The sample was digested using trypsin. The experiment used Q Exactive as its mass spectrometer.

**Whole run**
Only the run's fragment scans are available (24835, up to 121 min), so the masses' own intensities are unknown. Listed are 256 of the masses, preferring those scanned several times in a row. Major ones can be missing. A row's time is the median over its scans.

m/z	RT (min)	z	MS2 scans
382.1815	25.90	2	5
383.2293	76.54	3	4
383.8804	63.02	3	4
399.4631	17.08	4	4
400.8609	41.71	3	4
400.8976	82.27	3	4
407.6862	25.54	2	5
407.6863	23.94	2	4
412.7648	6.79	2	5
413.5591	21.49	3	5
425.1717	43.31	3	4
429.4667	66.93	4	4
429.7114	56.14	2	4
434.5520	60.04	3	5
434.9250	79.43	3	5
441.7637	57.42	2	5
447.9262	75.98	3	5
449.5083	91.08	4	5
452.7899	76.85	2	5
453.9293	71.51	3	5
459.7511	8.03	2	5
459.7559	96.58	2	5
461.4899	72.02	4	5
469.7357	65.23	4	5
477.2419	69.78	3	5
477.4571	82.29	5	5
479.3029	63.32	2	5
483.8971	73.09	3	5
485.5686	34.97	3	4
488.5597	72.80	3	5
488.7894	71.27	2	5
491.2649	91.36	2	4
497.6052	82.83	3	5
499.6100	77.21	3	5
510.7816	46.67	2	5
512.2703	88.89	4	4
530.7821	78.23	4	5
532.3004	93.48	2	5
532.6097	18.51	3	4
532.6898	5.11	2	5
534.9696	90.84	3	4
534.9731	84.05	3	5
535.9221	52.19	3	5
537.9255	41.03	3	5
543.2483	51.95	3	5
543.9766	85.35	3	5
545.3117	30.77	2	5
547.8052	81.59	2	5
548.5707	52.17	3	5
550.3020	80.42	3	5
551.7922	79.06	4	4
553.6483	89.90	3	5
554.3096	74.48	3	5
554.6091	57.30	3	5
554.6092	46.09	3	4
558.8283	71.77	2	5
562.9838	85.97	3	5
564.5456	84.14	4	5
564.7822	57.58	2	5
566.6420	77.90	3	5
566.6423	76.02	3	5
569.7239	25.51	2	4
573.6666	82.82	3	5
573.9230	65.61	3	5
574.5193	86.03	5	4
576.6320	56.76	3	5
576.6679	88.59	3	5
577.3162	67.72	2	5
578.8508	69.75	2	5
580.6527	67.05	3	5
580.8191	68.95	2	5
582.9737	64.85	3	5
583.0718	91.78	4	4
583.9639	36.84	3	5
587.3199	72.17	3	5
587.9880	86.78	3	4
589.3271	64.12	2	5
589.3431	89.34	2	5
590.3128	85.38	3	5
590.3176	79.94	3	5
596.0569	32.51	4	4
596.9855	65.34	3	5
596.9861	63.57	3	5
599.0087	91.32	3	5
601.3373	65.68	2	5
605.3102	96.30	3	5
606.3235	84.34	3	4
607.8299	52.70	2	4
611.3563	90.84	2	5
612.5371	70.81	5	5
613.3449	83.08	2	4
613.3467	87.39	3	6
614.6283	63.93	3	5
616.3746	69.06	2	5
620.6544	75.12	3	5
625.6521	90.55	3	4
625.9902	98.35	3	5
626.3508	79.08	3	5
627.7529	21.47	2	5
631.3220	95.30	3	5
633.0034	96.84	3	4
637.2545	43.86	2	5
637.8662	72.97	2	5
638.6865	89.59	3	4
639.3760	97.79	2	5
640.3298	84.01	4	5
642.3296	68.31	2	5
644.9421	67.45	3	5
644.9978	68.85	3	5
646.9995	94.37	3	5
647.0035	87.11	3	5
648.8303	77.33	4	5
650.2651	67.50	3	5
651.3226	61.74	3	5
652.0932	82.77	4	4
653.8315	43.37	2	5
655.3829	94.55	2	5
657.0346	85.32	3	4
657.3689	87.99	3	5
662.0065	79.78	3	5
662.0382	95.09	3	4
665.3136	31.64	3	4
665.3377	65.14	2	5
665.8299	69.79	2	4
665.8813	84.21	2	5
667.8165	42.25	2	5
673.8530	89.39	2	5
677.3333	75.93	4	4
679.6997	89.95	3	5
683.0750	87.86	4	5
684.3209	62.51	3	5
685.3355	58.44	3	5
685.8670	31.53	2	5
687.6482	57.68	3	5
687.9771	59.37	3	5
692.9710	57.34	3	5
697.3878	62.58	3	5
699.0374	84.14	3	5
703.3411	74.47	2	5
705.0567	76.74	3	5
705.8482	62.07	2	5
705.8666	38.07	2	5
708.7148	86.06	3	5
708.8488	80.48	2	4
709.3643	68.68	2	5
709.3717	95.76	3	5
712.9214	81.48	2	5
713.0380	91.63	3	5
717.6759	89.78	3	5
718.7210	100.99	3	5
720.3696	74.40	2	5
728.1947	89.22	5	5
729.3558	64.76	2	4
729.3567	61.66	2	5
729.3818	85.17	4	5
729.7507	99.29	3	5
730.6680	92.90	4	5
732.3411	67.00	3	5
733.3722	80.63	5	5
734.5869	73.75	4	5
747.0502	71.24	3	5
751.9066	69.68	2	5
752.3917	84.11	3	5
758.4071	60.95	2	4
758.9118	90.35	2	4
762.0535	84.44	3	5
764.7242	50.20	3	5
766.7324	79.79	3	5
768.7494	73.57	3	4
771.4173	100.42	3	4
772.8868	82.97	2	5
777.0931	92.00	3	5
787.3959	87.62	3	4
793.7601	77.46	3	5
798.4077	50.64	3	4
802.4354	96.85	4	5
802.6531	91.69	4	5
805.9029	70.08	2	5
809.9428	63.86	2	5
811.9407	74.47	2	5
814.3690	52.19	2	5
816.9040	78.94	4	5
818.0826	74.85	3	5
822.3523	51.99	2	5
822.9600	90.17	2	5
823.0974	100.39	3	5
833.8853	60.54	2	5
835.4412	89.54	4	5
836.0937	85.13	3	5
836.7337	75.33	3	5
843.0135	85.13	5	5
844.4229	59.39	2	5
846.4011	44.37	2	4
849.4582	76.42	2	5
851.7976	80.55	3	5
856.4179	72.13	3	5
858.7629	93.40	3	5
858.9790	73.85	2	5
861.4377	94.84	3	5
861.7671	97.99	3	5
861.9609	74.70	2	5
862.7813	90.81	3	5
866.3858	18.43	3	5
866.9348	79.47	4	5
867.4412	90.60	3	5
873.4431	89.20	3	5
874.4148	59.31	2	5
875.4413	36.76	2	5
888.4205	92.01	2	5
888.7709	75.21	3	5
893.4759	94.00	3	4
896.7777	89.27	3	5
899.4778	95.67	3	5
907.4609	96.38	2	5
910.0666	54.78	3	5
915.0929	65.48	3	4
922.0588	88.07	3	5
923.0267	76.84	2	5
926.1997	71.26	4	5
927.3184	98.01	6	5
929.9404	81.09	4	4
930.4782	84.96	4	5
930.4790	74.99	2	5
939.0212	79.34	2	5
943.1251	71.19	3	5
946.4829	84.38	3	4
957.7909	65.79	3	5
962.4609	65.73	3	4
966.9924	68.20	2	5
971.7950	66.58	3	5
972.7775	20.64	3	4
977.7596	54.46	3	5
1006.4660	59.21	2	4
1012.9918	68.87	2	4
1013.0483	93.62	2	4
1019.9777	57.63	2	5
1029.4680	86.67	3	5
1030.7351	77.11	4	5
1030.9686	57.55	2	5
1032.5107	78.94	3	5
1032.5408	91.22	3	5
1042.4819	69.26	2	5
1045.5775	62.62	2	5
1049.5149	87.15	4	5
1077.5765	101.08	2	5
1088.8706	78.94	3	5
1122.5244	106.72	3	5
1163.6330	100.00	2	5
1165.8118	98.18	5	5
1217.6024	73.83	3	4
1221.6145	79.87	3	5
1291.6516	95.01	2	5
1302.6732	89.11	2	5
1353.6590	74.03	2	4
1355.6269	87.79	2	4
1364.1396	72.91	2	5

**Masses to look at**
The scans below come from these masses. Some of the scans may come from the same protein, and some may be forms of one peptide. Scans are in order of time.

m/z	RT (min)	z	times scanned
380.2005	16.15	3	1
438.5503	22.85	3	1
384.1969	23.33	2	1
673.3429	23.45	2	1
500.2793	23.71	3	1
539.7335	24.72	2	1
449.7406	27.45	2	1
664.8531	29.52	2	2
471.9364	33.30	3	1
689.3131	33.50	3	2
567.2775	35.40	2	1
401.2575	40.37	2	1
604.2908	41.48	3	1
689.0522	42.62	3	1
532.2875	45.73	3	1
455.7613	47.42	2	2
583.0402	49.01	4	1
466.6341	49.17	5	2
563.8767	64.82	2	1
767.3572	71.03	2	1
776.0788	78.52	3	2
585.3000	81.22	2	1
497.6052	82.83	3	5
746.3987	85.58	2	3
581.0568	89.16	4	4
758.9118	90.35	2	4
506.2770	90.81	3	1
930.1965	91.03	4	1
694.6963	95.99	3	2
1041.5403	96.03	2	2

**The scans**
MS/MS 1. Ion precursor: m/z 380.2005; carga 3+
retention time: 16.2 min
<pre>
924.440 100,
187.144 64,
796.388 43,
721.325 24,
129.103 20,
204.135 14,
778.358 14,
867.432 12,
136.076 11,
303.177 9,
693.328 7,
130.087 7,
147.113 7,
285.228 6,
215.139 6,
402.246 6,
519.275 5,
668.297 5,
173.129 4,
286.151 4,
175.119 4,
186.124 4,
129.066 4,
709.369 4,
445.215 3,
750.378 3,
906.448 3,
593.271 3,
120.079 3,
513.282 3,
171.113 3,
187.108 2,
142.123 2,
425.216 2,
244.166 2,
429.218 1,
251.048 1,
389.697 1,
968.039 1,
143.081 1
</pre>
Peak assignments: y9 = 924.440, a2 = 187.144, y7 = 796.388, y1-H2O = 129.103, y2 = 204.135, y8 = 867.432, immonium Y = 136.076, y1-NH3 = 130.087, y1 = 147.113, b2 = 215.139, y10²⁺ = 519.275, y2-H2O = 186.124, int(GA) = 129.066, y6 = 709.369, y9-H2O = 906.448, int(LG) = 171.113, y2-NH3 = 187.108, y8-H2O²⁺ = 425.216, a3 = 244.166, y7-H2O²⁺ = 389.697
Matches:
1. TLGASGRYEGK (very strong)

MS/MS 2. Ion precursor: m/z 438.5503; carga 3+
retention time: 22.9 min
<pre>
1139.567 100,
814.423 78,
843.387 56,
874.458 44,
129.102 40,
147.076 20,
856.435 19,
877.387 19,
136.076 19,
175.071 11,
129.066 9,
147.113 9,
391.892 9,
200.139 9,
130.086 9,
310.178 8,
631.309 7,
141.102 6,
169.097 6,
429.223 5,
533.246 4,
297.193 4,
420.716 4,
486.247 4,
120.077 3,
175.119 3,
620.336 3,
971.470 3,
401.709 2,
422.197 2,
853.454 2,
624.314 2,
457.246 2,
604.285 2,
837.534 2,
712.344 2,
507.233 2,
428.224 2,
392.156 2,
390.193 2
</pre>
Peak assignments: y10 = 1139.567, y7 = 843.387, y1-H2O = 129.102, a2 = 147.076, immonium Y = 136.076, b2 = 175.071, y1 = 147.113, int(AK) = 200.139, y1-NH3 = 130.086, y2 = 310.178, y5 = 631.309, int(PA-CO) = 141.102, int(PA) = 169.097, int(PAK) = 297.193, y8²⁺ = 486.247, y7²⁺ = 422.197, y3 = 457.246
Matches:
1. SSPAKPDSSFYK (very strong)

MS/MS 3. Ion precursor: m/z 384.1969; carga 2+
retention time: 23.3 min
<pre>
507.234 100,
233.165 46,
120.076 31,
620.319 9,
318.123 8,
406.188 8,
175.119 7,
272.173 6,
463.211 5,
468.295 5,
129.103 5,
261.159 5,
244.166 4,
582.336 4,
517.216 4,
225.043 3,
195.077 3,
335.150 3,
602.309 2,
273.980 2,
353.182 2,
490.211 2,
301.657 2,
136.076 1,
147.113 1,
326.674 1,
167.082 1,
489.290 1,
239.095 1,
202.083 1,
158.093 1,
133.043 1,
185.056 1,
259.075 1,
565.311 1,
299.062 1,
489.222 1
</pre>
Peak assignments: y5 = 507.234, a2 = 233.165, y6 = 620.319, y1 = 175.119, b2 = 261.159, y6-H2O = 602.309, y5-NH3 = 490.211, y6-H2O²⁺ = 301.657, int(SGG) = 202.083, y1-NH3 = 158.093, y5-H2O = 489.222
Matches:
1. FLSGGMR (weak)

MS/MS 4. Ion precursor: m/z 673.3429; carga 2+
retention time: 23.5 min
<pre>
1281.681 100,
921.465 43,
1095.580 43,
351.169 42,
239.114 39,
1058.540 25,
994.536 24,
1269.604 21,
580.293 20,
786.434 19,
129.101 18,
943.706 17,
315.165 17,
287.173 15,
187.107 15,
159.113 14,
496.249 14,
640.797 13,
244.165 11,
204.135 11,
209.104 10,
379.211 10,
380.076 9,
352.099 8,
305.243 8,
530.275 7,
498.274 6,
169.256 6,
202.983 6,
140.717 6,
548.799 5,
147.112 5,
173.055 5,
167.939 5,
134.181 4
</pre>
Peak assignments: y9 = 921.465, y11-CH4SO = 1095.580, y3 = 351.169, y10 = 1058.540, y10-CH4SO = 994.536, y11²⁺ = 580.293, y8-CH4SO = 786.434, y1-H2O = 129.101, y3-CH4SO = 287.173, b2 = 187.107, a2 = 159.113, b5 = 496.249, y2 = 204.135, y1 = 147.112
Matches:
1. SVTHAN[Deamidated]ALTVM[Oxidation]GK (strong)

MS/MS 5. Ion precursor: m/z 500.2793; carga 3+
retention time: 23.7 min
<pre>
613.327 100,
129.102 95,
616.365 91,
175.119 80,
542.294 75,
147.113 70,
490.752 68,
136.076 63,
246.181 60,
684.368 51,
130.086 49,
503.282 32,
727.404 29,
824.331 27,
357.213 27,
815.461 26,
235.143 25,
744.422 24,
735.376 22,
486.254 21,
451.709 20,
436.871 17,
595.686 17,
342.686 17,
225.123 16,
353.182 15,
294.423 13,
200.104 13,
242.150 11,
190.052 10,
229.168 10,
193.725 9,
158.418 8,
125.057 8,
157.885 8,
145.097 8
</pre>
Peak assignments: b7 = 613.327, y1-H2O = 129.102, y5 = 616.365, b6 = 542.294, y1 = 147.113, y2 = 246.181, b8 = 684.368, y1-NH3 = 130.086, y4 = 503.282, y6-NH3 = 727.404, y3-H2O = 357.213, y7 = 815.461, y6 = 744.422, y4-NH3 = 486.254, b8²⁺ = 342.686, int(AQ) = 200.104, int(QI) = 242.150
Matches:
1. KASTPGAAAQIQEVK (very strong)

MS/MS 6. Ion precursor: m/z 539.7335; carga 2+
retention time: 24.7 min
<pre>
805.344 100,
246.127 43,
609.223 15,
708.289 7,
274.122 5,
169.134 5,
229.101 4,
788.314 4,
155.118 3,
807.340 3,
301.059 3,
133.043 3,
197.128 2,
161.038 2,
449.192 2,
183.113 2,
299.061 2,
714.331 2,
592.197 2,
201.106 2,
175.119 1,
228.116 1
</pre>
Peak assignments: y6 = 805.344, a2 = 246.127, y4 = 609.223, y5 = 708.289, b2 = 274.122, int(PV-CO) = 169.134, y6-NH3 = 788.314, a1 = 133.043, int(PV) = 197.128, y3 = 449.192, y4-NH3 = 592.197, y1 = 175.119
Matches:
1. C[Carbamidomethyl]LPVC[Carbamidomethyl]C[Carbamidomethyl]NR (very strong)

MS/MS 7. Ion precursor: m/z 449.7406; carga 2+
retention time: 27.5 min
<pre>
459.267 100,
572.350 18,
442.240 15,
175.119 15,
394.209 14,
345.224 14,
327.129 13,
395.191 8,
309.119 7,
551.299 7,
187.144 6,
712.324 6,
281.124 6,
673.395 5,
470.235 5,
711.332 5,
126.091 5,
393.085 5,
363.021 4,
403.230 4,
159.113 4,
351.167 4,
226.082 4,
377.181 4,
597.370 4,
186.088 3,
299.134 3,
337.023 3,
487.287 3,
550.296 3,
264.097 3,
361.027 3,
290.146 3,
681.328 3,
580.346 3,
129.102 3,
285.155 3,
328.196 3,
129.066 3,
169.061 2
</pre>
Peak assignments: nothing assigned
Matches: unknown

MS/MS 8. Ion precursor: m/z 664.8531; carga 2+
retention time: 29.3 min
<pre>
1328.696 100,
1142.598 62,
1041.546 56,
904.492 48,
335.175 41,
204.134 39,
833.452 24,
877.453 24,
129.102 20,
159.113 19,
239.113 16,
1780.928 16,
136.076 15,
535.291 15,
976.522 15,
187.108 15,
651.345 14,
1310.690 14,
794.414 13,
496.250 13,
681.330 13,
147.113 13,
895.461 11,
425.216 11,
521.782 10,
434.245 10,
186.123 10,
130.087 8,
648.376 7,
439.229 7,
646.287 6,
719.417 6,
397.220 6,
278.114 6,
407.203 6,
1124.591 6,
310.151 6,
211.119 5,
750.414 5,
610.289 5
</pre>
Against scan 4, this peptide measures about 16.98 Da lighter. Recurring here: scan 4's b2, b5, y1 and y2. Shifted by that mass: that scan's y9 to 904.492, y10 to 1041.546.
Peak assignments: parent = 1328.696, y11 = 1142.598, y10 = 1041.546, y9 = 904.492, y3 = 335.175, y2 = 204.134, y8 = 833.452, b9-H2O = 877.453, y1-H2O = 129.102, a2 = 159.113, int(TH) = 239.113, y5 = 535.291, b10-H2O = 976.522, b2 = 187.108, b8 = 794.414, b5 = 496.250, b7 = 681.330, y1 = 147.113, b9 = 895.461, b4 = 425.216, y4 = 434.245, y2-H2O = 186.123, y1-NH3 = 130.087, y6 = 648.376, b9-H2O²⁺ = 439.229, y7 = 719.417, a4 = 397.220, b4-H2O = 407.203, y11-H2O = 1124.591, int(THA) = 310.151, int(TH-CO) = 211.119, b6 = 610.289
Matches:
1. SVTHANALTVMGK (very strong)

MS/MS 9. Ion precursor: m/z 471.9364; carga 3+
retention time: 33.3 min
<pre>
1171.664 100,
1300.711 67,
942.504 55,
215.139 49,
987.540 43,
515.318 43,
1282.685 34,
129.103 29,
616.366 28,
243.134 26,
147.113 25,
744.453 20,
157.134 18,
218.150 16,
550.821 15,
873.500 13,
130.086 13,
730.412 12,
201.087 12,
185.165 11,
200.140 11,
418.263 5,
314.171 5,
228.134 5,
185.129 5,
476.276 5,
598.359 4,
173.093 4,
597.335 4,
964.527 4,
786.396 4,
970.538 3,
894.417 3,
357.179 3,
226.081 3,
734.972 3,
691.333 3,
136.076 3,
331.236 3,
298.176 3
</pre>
Peak assignments: y11 = 1171.664, y12 = 1300.711, a2 = 215.139, y9 = 987.540, y5 = 515.318, y12-H2O = 1282.685, y1-H2O = 129.103, y6 = 616.366, b2 = 243.134, y1 = 147.113, y7 = 744.453, int(AL-CO) = 157.134, y2 = 218.150, y10²⁺ = 550.821, y8 = 873.500, y1-NH3 = 130.086, int(EA) = 201.087, y2-H2O = 200.140, y4 = 418.263, b3 = 314.171, int(LN) = 228.134, int(AL) = 185.129, y6-H2O = 598.359, int(EA-CO) = 173.093, int(LNE) = 357.179, y3 = 331.236, int(PSL) = 298.176
Matches:
1. IEALNEKTPSLAK (very strong)

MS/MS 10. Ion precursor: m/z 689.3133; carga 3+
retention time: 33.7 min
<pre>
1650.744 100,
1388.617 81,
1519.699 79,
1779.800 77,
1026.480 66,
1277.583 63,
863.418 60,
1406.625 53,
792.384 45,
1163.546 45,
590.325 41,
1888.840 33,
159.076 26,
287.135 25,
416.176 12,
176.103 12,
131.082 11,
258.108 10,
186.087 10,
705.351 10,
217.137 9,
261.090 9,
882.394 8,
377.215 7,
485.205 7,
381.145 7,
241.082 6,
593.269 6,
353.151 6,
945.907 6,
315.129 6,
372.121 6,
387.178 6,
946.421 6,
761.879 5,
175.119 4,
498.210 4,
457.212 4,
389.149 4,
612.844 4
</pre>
Peak assignments: y15 = 1650.744, y13-H2O = 1388.617, y14 = 1519.699, y16 = 1779.800, y9 = 1026.480, y12 = 1277.583, y8 = 863.418, y13 = 1406.625, y7 = 792.384, y10 = 1163.546, y5 = 590.325, b2 = 159.076, b3 = 287.135, b4 = 416.176, a2 = 131.082, int(QE) = 258.108, int(GQ) = 186.087, y6 = 705.351, int(EM) = 261.090, y3 = 377.215, y17-NH3²⁺ = 945.907, int(GQE) = 315.129, b18²⁺ = 946.421, y1 = 175.119, int(QEM) = 389.149
Matches:
1. TGQEMIEGGHYASDNVTTR (very strong)

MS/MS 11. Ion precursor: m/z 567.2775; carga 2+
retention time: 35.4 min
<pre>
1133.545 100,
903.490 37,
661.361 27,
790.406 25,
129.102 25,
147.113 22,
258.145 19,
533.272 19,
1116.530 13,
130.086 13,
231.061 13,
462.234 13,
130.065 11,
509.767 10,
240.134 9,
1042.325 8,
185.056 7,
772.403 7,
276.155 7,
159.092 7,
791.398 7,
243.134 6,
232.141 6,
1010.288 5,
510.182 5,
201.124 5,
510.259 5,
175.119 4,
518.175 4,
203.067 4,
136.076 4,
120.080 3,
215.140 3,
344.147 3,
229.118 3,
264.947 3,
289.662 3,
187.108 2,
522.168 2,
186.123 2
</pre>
Peak assignments: parent = 1133.545, y7 = 903.490, y5 = 661.361, y6 = 790.406, y1-H2O = 129.102, y1 = 147.113, y2-H2O = 258.145, y4 = 533.272, y1-NH3 = 130.086, b2 = 231.061, y3 = 462.234, y8²⁺ = 509.767, y6-H2O = 772.403, y2 = 276.155, immonium W = 159.092, int(LE) = 243.134, int(DL-CO) = 201.124, a2 = 203.067, int(LE-CO) = 215.140, b3 = 344.147, int(DL) = 229.118
Matches:
1. DDLEKAWEK (very strong)

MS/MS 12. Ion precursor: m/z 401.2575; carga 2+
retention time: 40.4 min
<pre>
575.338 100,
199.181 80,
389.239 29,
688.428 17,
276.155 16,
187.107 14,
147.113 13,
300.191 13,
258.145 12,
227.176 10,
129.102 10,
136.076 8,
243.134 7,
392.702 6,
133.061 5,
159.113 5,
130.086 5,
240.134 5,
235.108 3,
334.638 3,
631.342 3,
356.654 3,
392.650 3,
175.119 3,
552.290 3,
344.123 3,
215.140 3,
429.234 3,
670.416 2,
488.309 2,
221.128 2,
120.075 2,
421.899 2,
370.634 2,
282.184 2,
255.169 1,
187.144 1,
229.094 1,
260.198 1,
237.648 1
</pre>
Peak assignments: y5 = 575.338, a2 = 199.181, y6 = 688.428, y2 = 276.155, y1 = 147.113, int(SLV) = 300.191, y2-H2O = 258.145, b2 = 227.176, y1-H2O = 129.102, y1-NH3 = 130.086, int(SLVE) = 429.234, y6-H2O = 670.416, y4 = 488.309, int(SLV-H2O) = 282.184
Matches:
1. LLSLVEK (strong)

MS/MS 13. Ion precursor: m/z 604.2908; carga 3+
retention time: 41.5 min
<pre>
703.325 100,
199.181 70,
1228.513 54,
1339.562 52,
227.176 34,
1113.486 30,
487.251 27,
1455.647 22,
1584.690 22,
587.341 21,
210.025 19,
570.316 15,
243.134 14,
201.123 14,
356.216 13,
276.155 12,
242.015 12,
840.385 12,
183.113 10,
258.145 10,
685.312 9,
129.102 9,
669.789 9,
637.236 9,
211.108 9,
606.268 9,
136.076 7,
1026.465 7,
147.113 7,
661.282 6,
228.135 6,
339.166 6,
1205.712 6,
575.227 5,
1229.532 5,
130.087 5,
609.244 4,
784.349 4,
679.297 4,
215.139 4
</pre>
Peak assignments: y7 = 703.325, a2 = 199.181, y11 = 1228.513, y12-NH3 = 1339.562, b2 = 227.176, y10 = 1113.486, y13 = 1455.647, y14 = 1584.690, int(LE) = 243.134, b3 = 356.216, y2 = 276.155, y8 = 840.385, y2-H2O = 258.145, y7-H2O = 685.312, y1-H2O = 129.102, y12-H2O²⁺ = 669.789, y6 = 606.268, y9 = 1026.465, y1 = 147.113, int(VQ) = 228.135, y1-NH3 = 130.087, y14-NH3²⁺ = 784.349, int(LE-CO) = 215.139
Matches:
1. ILEVQN[Deamidated]SWHPGSGEEK (strong)

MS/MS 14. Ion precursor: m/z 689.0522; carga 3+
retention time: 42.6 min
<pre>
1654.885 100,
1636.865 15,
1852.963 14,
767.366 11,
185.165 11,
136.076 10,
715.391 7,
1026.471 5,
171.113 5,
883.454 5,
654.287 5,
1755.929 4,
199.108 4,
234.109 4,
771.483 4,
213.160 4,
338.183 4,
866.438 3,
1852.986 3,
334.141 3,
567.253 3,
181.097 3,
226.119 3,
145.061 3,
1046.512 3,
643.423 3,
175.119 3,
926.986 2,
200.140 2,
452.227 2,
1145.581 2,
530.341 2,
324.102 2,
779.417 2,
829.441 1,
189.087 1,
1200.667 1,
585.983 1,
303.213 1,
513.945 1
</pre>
Peak assignments: y15 = 1654.885, y15-H2O = 1636.865, a2 = 185.165, y13²⁺ = 715.391, int(PT-CO) = 171.113, y16 = 1755.929, int(PT) = 199.108, y7 = 771.483, b2 = 213.160, y17 = 1852.986, int(PT-H2O) = 181.097, int(PQ) = 226.119, y5 = 643.423, y1 = 175.119, y4 = 530.341, y14²⁺ = 779.417, y11 = 1200.667, y16³⁺ = 585.983, y2 = 303.213
Matches:
1. VLPTPQTQATQEGALLNKR (very strong)

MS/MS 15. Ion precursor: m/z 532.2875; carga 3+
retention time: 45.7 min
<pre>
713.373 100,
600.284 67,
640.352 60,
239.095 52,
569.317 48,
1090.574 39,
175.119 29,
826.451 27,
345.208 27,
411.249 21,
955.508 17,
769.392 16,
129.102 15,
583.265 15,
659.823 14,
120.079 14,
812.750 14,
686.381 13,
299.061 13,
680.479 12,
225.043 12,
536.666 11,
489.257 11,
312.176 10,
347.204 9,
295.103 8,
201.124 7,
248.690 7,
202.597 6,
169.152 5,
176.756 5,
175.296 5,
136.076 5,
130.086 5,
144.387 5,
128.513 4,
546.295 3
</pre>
Peak assignments: b5 = 713.373, b4 = 600.284, y6 = 640.352, y5 = 569.317, y1 = 175.119, b6 = 826.451, y3 = 411.249, b7 = 955.508, y7 = 769.392, b4-NH3 = 583.265, y2 = 312.176
Matches:
1. RWEQLLEASAVHR (very strong)

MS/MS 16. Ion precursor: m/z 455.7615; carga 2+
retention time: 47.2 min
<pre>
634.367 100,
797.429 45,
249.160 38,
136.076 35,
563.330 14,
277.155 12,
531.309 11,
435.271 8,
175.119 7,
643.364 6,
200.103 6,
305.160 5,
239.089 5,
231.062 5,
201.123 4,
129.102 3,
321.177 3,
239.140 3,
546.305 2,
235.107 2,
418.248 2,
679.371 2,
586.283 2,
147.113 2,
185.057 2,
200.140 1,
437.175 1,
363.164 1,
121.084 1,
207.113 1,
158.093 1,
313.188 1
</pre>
Peak assignments: y5 = 634.367, y6 = 797.429, a2 = 249.160, immonium Y = 136.076, y4 = 563.330, b2 = 277.155, y3 = 435.271, y1 = 175.119, int(AQ) = 200.103, y2-NH3 = 305.160, y4-NH3 = 546.305, int(YA) = 235.107, y3-NH3 = 418.248, int(YAQ) = 363.164, int(YA-CO) = 207.113, y1-NH3 = 158.093, int(AQI) = 313.188
Matches:
1. IYAQIFR (very strong)

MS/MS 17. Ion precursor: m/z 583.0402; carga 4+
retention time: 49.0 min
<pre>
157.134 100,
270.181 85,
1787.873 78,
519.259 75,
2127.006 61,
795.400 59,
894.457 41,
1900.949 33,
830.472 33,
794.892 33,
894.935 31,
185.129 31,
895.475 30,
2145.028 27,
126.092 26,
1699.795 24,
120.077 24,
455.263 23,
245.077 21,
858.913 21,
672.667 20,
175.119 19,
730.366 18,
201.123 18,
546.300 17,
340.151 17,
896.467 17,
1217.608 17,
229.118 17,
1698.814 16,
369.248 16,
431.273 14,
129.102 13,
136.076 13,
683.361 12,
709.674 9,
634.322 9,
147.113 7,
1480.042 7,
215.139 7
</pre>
Peak assignments: a2 = 157.134, y14 = 1787.873, y17-H2O = 2127.006, y12²⁺+i = 795.400, y15 = 1900.949, y12²⁺ = 794.892, b2 = 185.129, y17 = 2145.028, y13-NH3 = 1699.795, int(ED) = 245.077, y13²⁺ = 858.913, y16³⁺ = 672.667, y1 = 175.119, y11²⁺ = 730.366, int(DL-CO) = 201.123, y4 = 546.300, y9 = 1217.608, int(DL) = 229.118, y13-H2O = 1698.814, y3 = 431.273, immonium Y = 136.076, y5 = 683.361, y15³⁺ = 634.322
Matches:
1. ALEDLAQELEKENYHDQKR (very strong)

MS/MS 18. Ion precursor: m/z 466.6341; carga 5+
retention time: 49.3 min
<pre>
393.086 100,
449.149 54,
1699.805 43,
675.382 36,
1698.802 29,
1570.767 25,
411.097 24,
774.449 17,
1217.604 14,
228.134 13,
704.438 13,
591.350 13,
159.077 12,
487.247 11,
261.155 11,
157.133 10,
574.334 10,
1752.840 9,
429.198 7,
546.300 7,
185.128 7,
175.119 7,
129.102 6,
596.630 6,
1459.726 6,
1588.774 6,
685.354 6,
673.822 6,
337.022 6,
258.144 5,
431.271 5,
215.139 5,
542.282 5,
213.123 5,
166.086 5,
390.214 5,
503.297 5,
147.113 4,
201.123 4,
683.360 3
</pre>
The same neutral mass as scan 17, in a different charge state and at about the same time. Shared peaks include scan 17's b2, y1, y3, y4, y5 and y9.
Peak assignments: y13-NH3 = 1699.805, y13-H2O = 1698.802, y12-H2O = 1570.767, y9 = 1217.604, y11³⁺ = 487.247, a2 = 157.133, b4 = 429.198, y4 = 546.300, b2 = 185.128, y1 = 175.119, y14³⁺ = 596.630, y11 = 1459.726, y12 = 1588.774, y10²⁺ = 673.822, y3 = 431.271, b5 = 542.282, y5 = 683.360
Matches:
1. ALEDLAQELEKENYHDQKR (very strong)

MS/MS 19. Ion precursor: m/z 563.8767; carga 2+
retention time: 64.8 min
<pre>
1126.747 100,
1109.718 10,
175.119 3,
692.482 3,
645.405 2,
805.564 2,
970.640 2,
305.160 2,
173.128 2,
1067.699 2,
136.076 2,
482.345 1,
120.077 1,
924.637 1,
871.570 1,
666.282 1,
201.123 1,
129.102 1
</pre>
Peak assignments: parent = 1126.747, y1 = 175.119, b6 = 692.482, y5 = 645.405, b7 = 805.564, y8 = 970.640, y2-NH3 = 305.160, b4 = 482.345, y7 = 871.570
Matches:
1. RVLLPLIFR (strong)

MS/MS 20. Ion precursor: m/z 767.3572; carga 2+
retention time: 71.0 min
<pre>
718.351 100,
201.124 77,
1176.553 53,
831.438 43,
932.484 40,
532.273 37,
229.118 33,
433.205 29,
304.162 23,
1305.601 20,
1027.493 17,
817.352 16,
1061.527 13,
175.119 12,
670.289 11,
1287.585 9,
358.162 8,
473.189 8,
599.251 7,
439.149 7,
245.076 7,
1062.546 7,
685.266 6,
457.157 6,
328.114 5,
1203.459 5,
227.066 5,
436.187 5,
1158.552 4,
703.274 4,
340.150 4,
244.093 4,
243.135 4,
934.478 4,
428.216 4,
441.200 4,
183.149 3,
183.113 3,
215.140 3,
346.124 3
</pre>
Peak assignments: y5 = 718.351, a2 = 201.124, y9 = 1176.553, y6 = 831.438, y7 = 932.484, y4 = 532.273, b2 = 229.118, y3 = 433.205, y2 = 304.162, y10 = 1305.601, y8 = 1061.527, y1 = 175.119, y10-H2O = 1287.585, b3 = 358.162, b4 = 473.189, int(ED) = 245.076, b6-H2O = 685.266, int(DET-H2O) = 328.114, int(ED-H2O) = 227.066, y9-H2O = 1158.552, b6 = 703.274, b3-H2O = 340.150, int(LE) = 243.135, int(TL) = 215.140, int(DET) = 346.124
Matches:
1. DLEDETLWVEER (very strong)
Probably co-isolated: SSSLALVGTNNNDPIFAYC[Carbamidomethyl]EK, charge 3, m/z 767.36; its peaks: y3 = 436.187, y4 = 599.251, y5 = 670.289, y6 = 817.352, y8 = 1027.493

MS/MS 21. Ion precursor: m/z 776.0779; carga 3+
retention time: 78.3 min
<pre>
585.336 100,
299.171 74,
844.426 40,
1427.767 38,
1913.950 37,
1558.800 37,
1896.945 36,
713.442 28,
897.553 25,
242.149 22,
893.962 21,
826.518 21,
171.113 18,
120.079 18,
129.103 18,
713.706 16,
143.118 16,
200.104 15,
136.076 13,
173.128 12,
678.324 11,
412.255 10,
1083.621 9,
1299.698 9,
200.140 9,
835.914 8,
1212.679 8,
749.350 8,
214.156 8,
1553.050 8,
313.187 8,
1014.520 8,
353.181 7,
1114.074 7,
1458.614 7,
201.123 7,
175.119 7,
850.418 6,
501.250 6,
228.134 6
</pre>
Peak assignments: y5 = 585.336, b3 = 299.171, y15²⁺ = 844.426, y13 = 1427.767, y14 = 1558.800, y17-H2O = 1896.945, y8 = 897.553, int(QL) = 242.149, y16²⁺ = 893.962, y7 = 826.518, b2 = 171.113, a2 = 143.118, int(AQ) = 200.104, b4 = 412.255, y9 = 1083.621, y11 = 1299.698, int(QV-CO) = 200.140, y15-NH3²⁺ = 835.914, y10 = 1212.679, int(QL-CO) = 214.156, int(AQL) = 313.187, y18²⁺ = 1014.520, y20²⁺ = 1114.074, y1 = 175.119, int(QV) = 228.134
Matches:
1. VAQLQVEMGASEWALKPELAR (very strong)

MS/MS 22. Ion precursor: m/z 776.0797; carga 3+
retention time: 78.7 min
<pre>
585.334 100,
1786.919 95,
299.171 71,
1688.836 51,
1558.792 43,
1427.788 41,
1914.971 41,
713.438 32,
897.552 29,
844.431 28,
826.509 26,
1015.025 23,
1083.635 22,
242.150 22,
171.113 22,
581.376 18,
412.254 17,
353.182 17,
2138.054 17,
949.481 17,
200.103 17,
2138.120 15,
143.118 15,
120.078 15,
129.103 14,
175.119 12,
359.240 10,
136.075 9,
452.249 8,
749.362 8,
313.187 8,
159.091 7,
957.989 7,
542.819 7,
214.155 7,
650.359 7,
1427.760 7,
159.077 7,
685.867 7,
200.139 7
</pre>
Same precursor as scan 21 and at about the same time. Shared peaks include that scan's y1, y5, y7, y8, y9, y13, y14 and y15²⁺.
Peak assignments: y5 = 585.334, y16 = 1786.919, b3 = 299.171, y14 = 1558.792, y17 = 1914.971, y6 = 713.438, y8 = 897.552, y15²⁺ = 844.431, y7 = 826.509, y9 = 1083.635, int(QL) = 242.150, b2 = 171.113, b4 = 412.254, y17-NH3²⁺ = 949.481, int(AQ) = 200.103, y19-H2O = 2138.120, a2 = 143.118, y1 = 175.119, y3 = 359.240, int(AQL) = 313.187, immonium W = 159.091, y17²⁺ = 957.989, int(QL-CO) = 214.155, y11²⁺ = 650.359, y13 = 1427.760, int(AS) = 159.077, y12²⁺ = 685.867
Matches:
1. VAQLQVEMGASEWALKPELAR (very strong)

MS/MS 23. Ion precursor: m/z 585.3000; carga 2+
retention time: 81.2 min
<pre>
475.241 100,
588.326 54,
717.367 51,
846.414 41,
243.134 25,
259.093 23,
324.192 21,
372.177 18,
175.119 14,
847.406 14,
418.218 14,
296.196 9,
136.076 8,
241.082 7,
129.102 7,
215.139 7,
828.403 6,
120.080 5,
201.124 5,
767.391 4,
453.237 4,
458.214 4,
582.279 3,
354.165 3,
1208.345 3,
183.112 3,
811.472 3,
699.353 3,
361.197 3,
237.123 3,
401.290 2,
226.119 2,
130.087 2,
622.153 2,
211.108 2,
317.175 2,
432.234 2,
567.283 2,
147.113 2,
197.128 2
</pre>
Peak assignments: y4 = 475.241, y5 = 588.326, y6 = 717.367, y7 = 846.414, int(IE) = 243.134, int(EE) = 259.093, b3 = 324.192, int(IEE) = 372.177, y1 = 175.119, y3 = 418.218, a3 = 296.196, int(EE-H2O) = 241.082, int(IE-CO) = 215.139, y7-H2O = 828.403, b4 = 453.237, y4-NH3 = 458.214, b5 = 582.279, int(IEE-H2O) = 354.165, a2 = 183.112, y6-H2O = 699.353, y2 = 361.197, b2 = 211.108
Matches:
1. [Gln->pyro-Glu]-QVIEELGGWR (very strong)

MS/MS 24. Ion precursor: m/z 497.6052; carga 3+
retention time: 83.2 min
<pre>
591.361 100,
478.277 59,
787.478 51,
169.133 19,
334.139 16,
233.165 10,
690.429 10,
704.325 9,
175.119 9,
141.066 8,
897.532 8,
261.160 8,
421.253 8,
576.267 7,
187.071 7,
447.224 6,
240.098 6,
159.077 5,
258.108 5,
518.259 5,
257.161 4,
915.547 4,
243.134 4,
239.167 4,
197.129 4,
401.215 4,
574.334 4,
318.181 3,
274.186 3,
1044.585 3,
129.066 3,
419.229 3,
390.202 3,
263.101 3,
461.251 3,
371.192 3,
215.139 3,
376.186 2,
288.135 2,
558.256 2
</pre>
Peak assignments: y5 = 591.361, y4 = 478.277, y7 = 787.478, int(PV-CO) = 169.133, b3 = 334.139, int(FL-CO) = 233.165, y6 = 690.429, b6 = 704.325, y1 = 175.119, int(FL) = 261.160, y3 = 421.253, b5 = 576.267, b2 = 187.071, b4 = 447.224, int(EQ-H2O) = 240.098, a2 = 159.077, int(EQ) = 258.108, int(FLEQ) = 518.259, y2-NH3 = 257.161, y8 = 915.547, int(LE) = 243.134, int(PV) = 197.129, y5-NH3 = 574.334, int(LGF) = 318.181, y2 = 274.186, y9 = 1044.585, a4 = 419.229, int(FLE) = 390.202, int(DF) = 263.101, y4-NH3 = 461.251, int(LEQ) = 371.192, int(LE-CO) = 215.139, int(DFL) = 376.186, b5-H2O = 558.256
Matches:
1. ADFLEQPVLGFVR (very strong)

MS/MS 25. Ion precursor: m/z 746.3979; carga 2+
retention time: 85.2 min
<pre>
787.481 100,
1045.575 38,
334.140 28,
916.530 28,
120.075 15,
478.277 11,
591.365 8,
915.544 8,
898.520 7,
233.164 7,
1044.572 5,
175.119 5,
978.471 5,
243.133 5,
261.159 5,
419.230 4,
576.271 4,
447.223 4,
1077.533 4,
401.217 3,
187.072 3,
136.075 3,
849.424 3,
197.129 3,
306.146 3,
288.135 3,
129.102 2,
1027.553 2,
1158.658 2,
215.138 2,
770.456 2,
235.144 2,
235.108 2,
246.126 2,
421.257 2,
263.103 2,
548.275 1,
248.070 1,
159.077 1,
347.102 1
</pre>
Compared with scan 24, this peptide measures about 0.99 Da heavier. The peaks in common include that scan's b3, b4, b5, y1, y3, y4, y5 and y7. Moved by the same mass: that scan's y8 to 916.530, y9 to 1045.575.
Peak assignments: y7 = 787.481, y9 = 1045.575, b3 = 334.140, y8 = 916.530, y4 = 478.277, y5 = 591.365, int(FL-CO) = 233.164, y1 = 175.119, int(LE) = 243.133, int(FL) = 261.159, a4 = 419.230, b5 = 576.271, b4 = 447.223, b2 = 187.072, int(PV) = 197.129, a3 = 306.146, y9-H2O = 1027.553, y10 = 1158.658, int(LE-CO) = 215.138, y7-NH3 = 770.456, int(DF-CO) = 235.108, y3 = 421.257, int(DF) = 263.103, a5 = 548.275, a2 = 159.077
Matches:
1. ADFLEQ[Deamidated]PVLGFVR (very strong)

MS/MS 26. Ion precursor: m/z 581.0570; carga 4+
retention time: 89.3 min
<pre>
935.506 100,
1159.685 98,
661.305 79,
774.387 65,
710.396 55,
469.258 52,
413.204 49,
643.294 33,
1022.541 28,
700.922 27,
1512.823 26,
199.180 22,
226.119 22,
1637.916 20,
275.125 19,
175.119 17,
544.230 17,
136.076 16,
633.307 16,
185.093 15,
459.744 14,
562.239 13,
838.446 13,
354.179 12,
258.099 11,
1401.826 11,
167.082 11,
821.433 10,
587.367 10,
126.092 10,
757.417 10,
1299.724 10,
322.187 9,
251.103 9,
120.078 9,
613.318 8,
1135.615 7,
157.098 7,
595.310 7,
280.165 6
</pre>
Peak assignments: y7 = 935.506, b6 = 661.305, b7 = 774.387, y5 = 710.396, y3 = 469.258, int(PSLD) = 413.204, b6-H2O = 643.294, y8 = 1022.541, int(PQ) = 226.119, b2 = 275.125, y1 = 175.119, b5-H2O = 544.230, a6 = 633.307, int(PS) = 185.093, y7-NH3²⁺ = 459.744, b5 = 562.239, y6 = 838.446, int(PQQ) = 354.179, int(PS-H2O) = 167.082, y6-NH3 = 821.433, y2 = 322.187, int(PSLDLS) = 613.318, y9 = 1135.615, int(PS-CO) = 157.098
Matches:
1. HHGETVLPSLDLSPQQIFFR (very strong)

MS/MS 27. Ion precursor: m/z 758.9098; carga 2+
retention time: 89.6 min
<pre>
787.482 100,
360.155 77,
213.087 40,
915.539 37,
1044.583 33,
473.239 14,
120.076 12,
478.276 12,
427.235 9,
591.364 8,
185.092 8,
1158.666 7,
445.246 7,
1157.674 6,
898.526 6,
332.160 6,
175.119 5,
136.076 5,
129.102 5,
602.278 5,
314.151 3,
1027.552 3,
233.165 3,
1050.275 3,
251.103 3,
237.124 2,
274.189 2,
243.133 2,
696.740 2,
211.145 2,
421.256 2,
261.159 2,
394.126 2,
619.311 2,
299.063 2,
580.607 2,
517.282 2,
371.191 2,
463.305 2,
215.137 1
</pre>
Against scan 24, the neutral mass is about 26.01 Da heavier. Shared peaks include scan 24's y1, y2, y3, y4, y5, y7, y8 and y9. Shifted by that mass: that scan's b2 to 213.087, b3 to 360.155, b4 to 473.239, b5 to 602.278.
Peak assignments: y7 = 787.482, b3 = 360.155, b2 = 213.087, y8 = 915.539, y9 = 1044.583, b4 = 473.239, y4 = 478.276, y5 = 591.364, a2 = 185.092, a4 = 445.246, y10 = 1157.674, y8-NH3 = 898.526, a3 = 332.160, y1 = 175.119, b5 = 602.278, y9-NH3 = 1027.552, int(FL-CO) = 233.165, y2 = 274.189, int(LE) = 243.133, y3 = 421.256, int(FL) = 261.159, int(LEQ) = 371.191, int(LE-CO) = 215.137
Matches:
1. [Delta:H(2)C(2)]-ADFLEQPVLGFVR (strong)

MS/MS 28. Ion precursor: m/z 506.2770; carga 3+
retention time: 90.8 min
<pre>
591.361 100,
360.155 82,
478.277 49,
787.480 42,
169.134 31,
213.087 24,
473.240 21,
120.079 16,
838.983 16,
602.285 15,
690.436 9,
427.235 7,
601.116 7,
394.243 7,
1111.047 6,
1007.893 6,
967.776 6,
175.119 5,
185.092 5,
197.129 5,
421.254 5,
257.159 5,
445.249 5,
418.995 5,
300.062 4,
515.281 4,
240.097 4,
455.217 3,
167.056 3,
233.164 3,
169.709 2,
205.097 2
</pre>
Same neutral mass as scan 27, in a different charge state. The peaks in common include scan 27's b3, b4, b5, y1, y3, y4, y5 and y7.
Peak assignments: y5 = 591.361, b3 = 360.155, y4 = 478.277, y7 = 787.480, int(PV-CO) = 169.134, b2 = 213.087, b4 = 473.240, immonium F = 120.079, b5 = 602.285, y6 = 690.436, y7²⁺ = 394.243, y1 = 175.119, a2 = 185.092, int(PV) = 197.129, y3 = 421.254, y2-NH3 = 257.159, int(GF) = 205.097
Matches:
1. [Delta:H(2)C(2)]-ADFLEQPVLGFVR (strong)

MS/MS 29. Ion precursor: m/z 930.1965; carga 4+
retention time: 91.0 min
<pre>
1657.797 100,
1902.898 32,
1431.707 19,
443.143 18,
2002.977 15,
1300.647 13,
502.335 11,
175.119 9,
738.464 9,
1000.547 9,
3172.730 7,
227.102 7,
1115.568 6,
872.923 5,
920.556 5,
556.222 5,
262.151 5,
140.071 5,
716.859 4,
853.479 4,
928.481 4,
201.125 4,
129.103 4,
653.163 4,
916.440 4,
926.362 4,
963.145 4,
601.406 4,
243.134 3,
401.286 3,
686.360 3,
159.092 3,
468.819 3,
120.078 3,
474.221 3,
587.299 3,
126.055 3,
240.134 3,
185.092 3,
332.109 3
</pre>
Peak assignments: y14 = 1657.797, y17 = 1902.898, y12 = 1431.707, b4-H2O = 443.143, y11 = 1300.647, y4 = 502.335, y1 = 175.119, y6 = 738.464, y8 = 1000.547, int(PE) = 227.102, y9 = 1115.568, y15²⁺ = 872.923, b5-H2O = 556.222, y7 = 853.479, y16²⁺ = 916.440, y25³⁺ = 963.145, y5 = 601.406, int(LE) = 243.134, y3 = 401.286, immonium W = 159.092, immonium F = 120.078, int(SEKE) = 474.221, int(SP) = 185.092, int(TDD) = 332.109
Matches:
1. ETDDLEQWISEKELVASSPEMGQDFDHVTLLR (strong)

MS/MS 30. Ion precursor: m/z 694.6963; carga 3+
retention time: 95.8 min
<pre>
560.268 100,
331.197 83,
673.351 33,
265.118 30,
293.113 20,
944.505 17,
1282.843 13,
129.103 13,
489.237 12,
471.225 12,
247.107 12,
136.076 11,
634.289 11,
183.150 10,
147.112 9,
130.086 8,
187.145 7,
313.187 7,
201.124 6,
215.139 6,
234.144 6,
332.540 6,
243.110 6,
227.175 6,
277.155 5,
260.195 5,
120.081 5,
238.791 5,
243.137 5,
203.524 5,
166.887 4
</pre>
Peak assignments: y6 = 560.268, y3 = 331.197, y7 = 673.351, a2 = 265.118, b2 = 293.113, y10 = 944.505, y1-H2O = 129.103, b4-H2O = 489.237, immonium Y = 136.076, y1 = 147.112, y1-NH3 = 130.086, int(LT-CO) = 187.145, y3-H2O = 313.187, int(LT) = 215.139, y2 = 234.144, int(NQ) = 243.110, int(LL) = 227.175, int(YL) = 277.155
Matches:
1. EYLTYLNQLGTLLGGDPSK (strong)

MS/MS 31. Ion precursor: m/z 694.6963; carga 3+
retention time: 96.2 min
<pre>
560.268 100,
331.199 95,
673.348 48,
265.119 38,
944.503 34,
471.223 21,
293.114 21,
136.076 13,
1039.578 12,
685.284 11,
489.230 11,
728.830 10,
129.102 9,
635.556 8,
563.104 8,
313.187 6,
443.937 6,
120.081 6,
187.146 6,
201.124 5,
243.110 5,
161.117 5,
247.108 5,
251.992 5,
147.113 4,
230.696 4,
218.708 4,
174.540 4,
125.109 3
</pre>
The same precursor as scan 30 and at about the same time. Shared peaks include scan 30's b2, y1, y3, y6, y7 and y10.
Peak assignments: y6 = 560.268, y3 = 331.199, y7 = 673.348, a2 = 265.119, y10 = 944.503, b2 = 293.114, immonium Y = 136.076, y11-H2O = 1039.578, b4-H2O = 489.230, y1-H2O = 129.102, y3-H2O = 313.187, int(NQ) = 243.110, y1 = 147.113
Matches:
1. EYLTYLNQLGTLLGGDPSK (strong)

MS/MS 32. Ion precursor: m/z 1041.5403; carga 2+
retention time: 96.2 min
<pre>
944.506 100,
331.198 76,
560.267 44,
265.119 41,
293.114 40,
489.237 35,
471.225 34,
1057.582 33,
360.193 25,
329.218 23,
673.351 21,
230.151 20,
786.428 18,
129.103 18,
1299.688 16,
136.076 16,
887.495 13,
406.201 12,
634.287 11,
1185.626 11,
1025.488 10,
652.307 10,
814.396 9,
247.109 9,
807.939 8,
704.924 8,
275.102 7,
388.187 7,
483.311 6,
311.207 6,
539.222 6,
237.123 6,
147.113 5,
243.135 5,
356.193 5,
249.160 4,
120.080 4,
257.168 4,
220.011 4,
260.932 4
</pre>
Same neutral mass as scan 30, at another charge and at about the same time. The peaks in common include that scan's b2, y1, y3, y6, y7 and y10.
Peak assignments: y10 = 944.506, y3 = 331.198, y6 = 560.267, a2 = 265.119, b2 = 293.114, b4-H2O = 489.237, y11 = 1057.582, y7 = 673.351, y8 = 786.428, y1-H2O = 129.103, y13 = 1299.688, immonium Y = 136.076, y9 = 887.495, b3 = 406.201, y12 = 1185.626, b8 = 1025.488, b5-H2O = 652.307, b2-H2O = 275.102, b3-H2O = 388.187, y1 = 147.113, int(LNQ) = 356.193
Matches:
1. EYLTYLNQLGTLLGGDPSK (very strong)

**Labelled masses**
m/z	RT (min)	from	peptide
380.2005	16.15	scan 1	TLGASGRYEGK
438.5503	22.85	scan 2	SSPAKPDSSFYK
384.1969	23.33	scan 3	FLSGGMR (only a guess)
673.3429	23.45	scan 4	SVTHAN[Deamidated]ALTVM[Oxidation]GK
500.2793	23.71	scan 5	KASTPGAAAQIQEVK
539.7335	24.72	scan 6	C[Carbamidomethyl]LPVC[Carbamidomethyl]C[Carbamidomethyl]NR
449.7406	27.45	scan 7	no label
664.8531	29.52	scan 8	SVTHANALTVMGK
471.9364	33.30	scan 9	IEALNEKTPSLAK
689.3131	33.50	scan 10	TGQEMIEGGHYASDNVTTR
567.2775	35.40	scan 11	DDLEKAWEK
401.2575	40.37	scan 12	LLSLVEK
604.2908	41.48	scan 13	ILEVQN[Deamidated]SWHPGSGEEK
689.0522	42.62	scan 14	VLPTPQTQATQEGALLNKR
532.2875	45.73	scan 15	RWEQLLEASAVHR
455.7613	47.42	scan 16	IYAQIFR
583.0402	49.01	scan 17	ALEDLAQELEKENYHDQKR
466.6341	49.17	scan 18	ALEDLAQELEKENYHDQKR
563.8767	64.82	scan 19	RVLLPLIFR
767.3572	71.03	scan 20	DLEDETLWVEER
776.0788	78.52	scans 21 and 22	VAQLQVEMGASEWALKPELAR
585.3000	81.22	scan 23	[Gln->pyro-Glu]-QVIEELGGWR
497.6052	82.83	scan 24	ADFLEQPVLGFVR
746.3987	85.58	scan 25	ADFLEQ[Deamidated]PVLGFVR
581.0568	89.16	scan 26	HHGETVLPSLDLSPQQIFFR
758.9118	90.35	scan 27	[Delta:H(2)C(2)]-ADFLEQPVLGFVR
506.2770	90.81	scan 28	[Delta:H(2)C(2)]-ADFLEQPVLGFVR
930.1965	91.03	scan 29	ETDDLEQWISEKELVASSPEMGQDFDHVTLLR
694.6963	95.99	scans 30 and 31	EYLTYLNQLGTLLGGDPSK
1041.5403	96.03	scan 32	EYLTYLNQLGTLLGGDPSK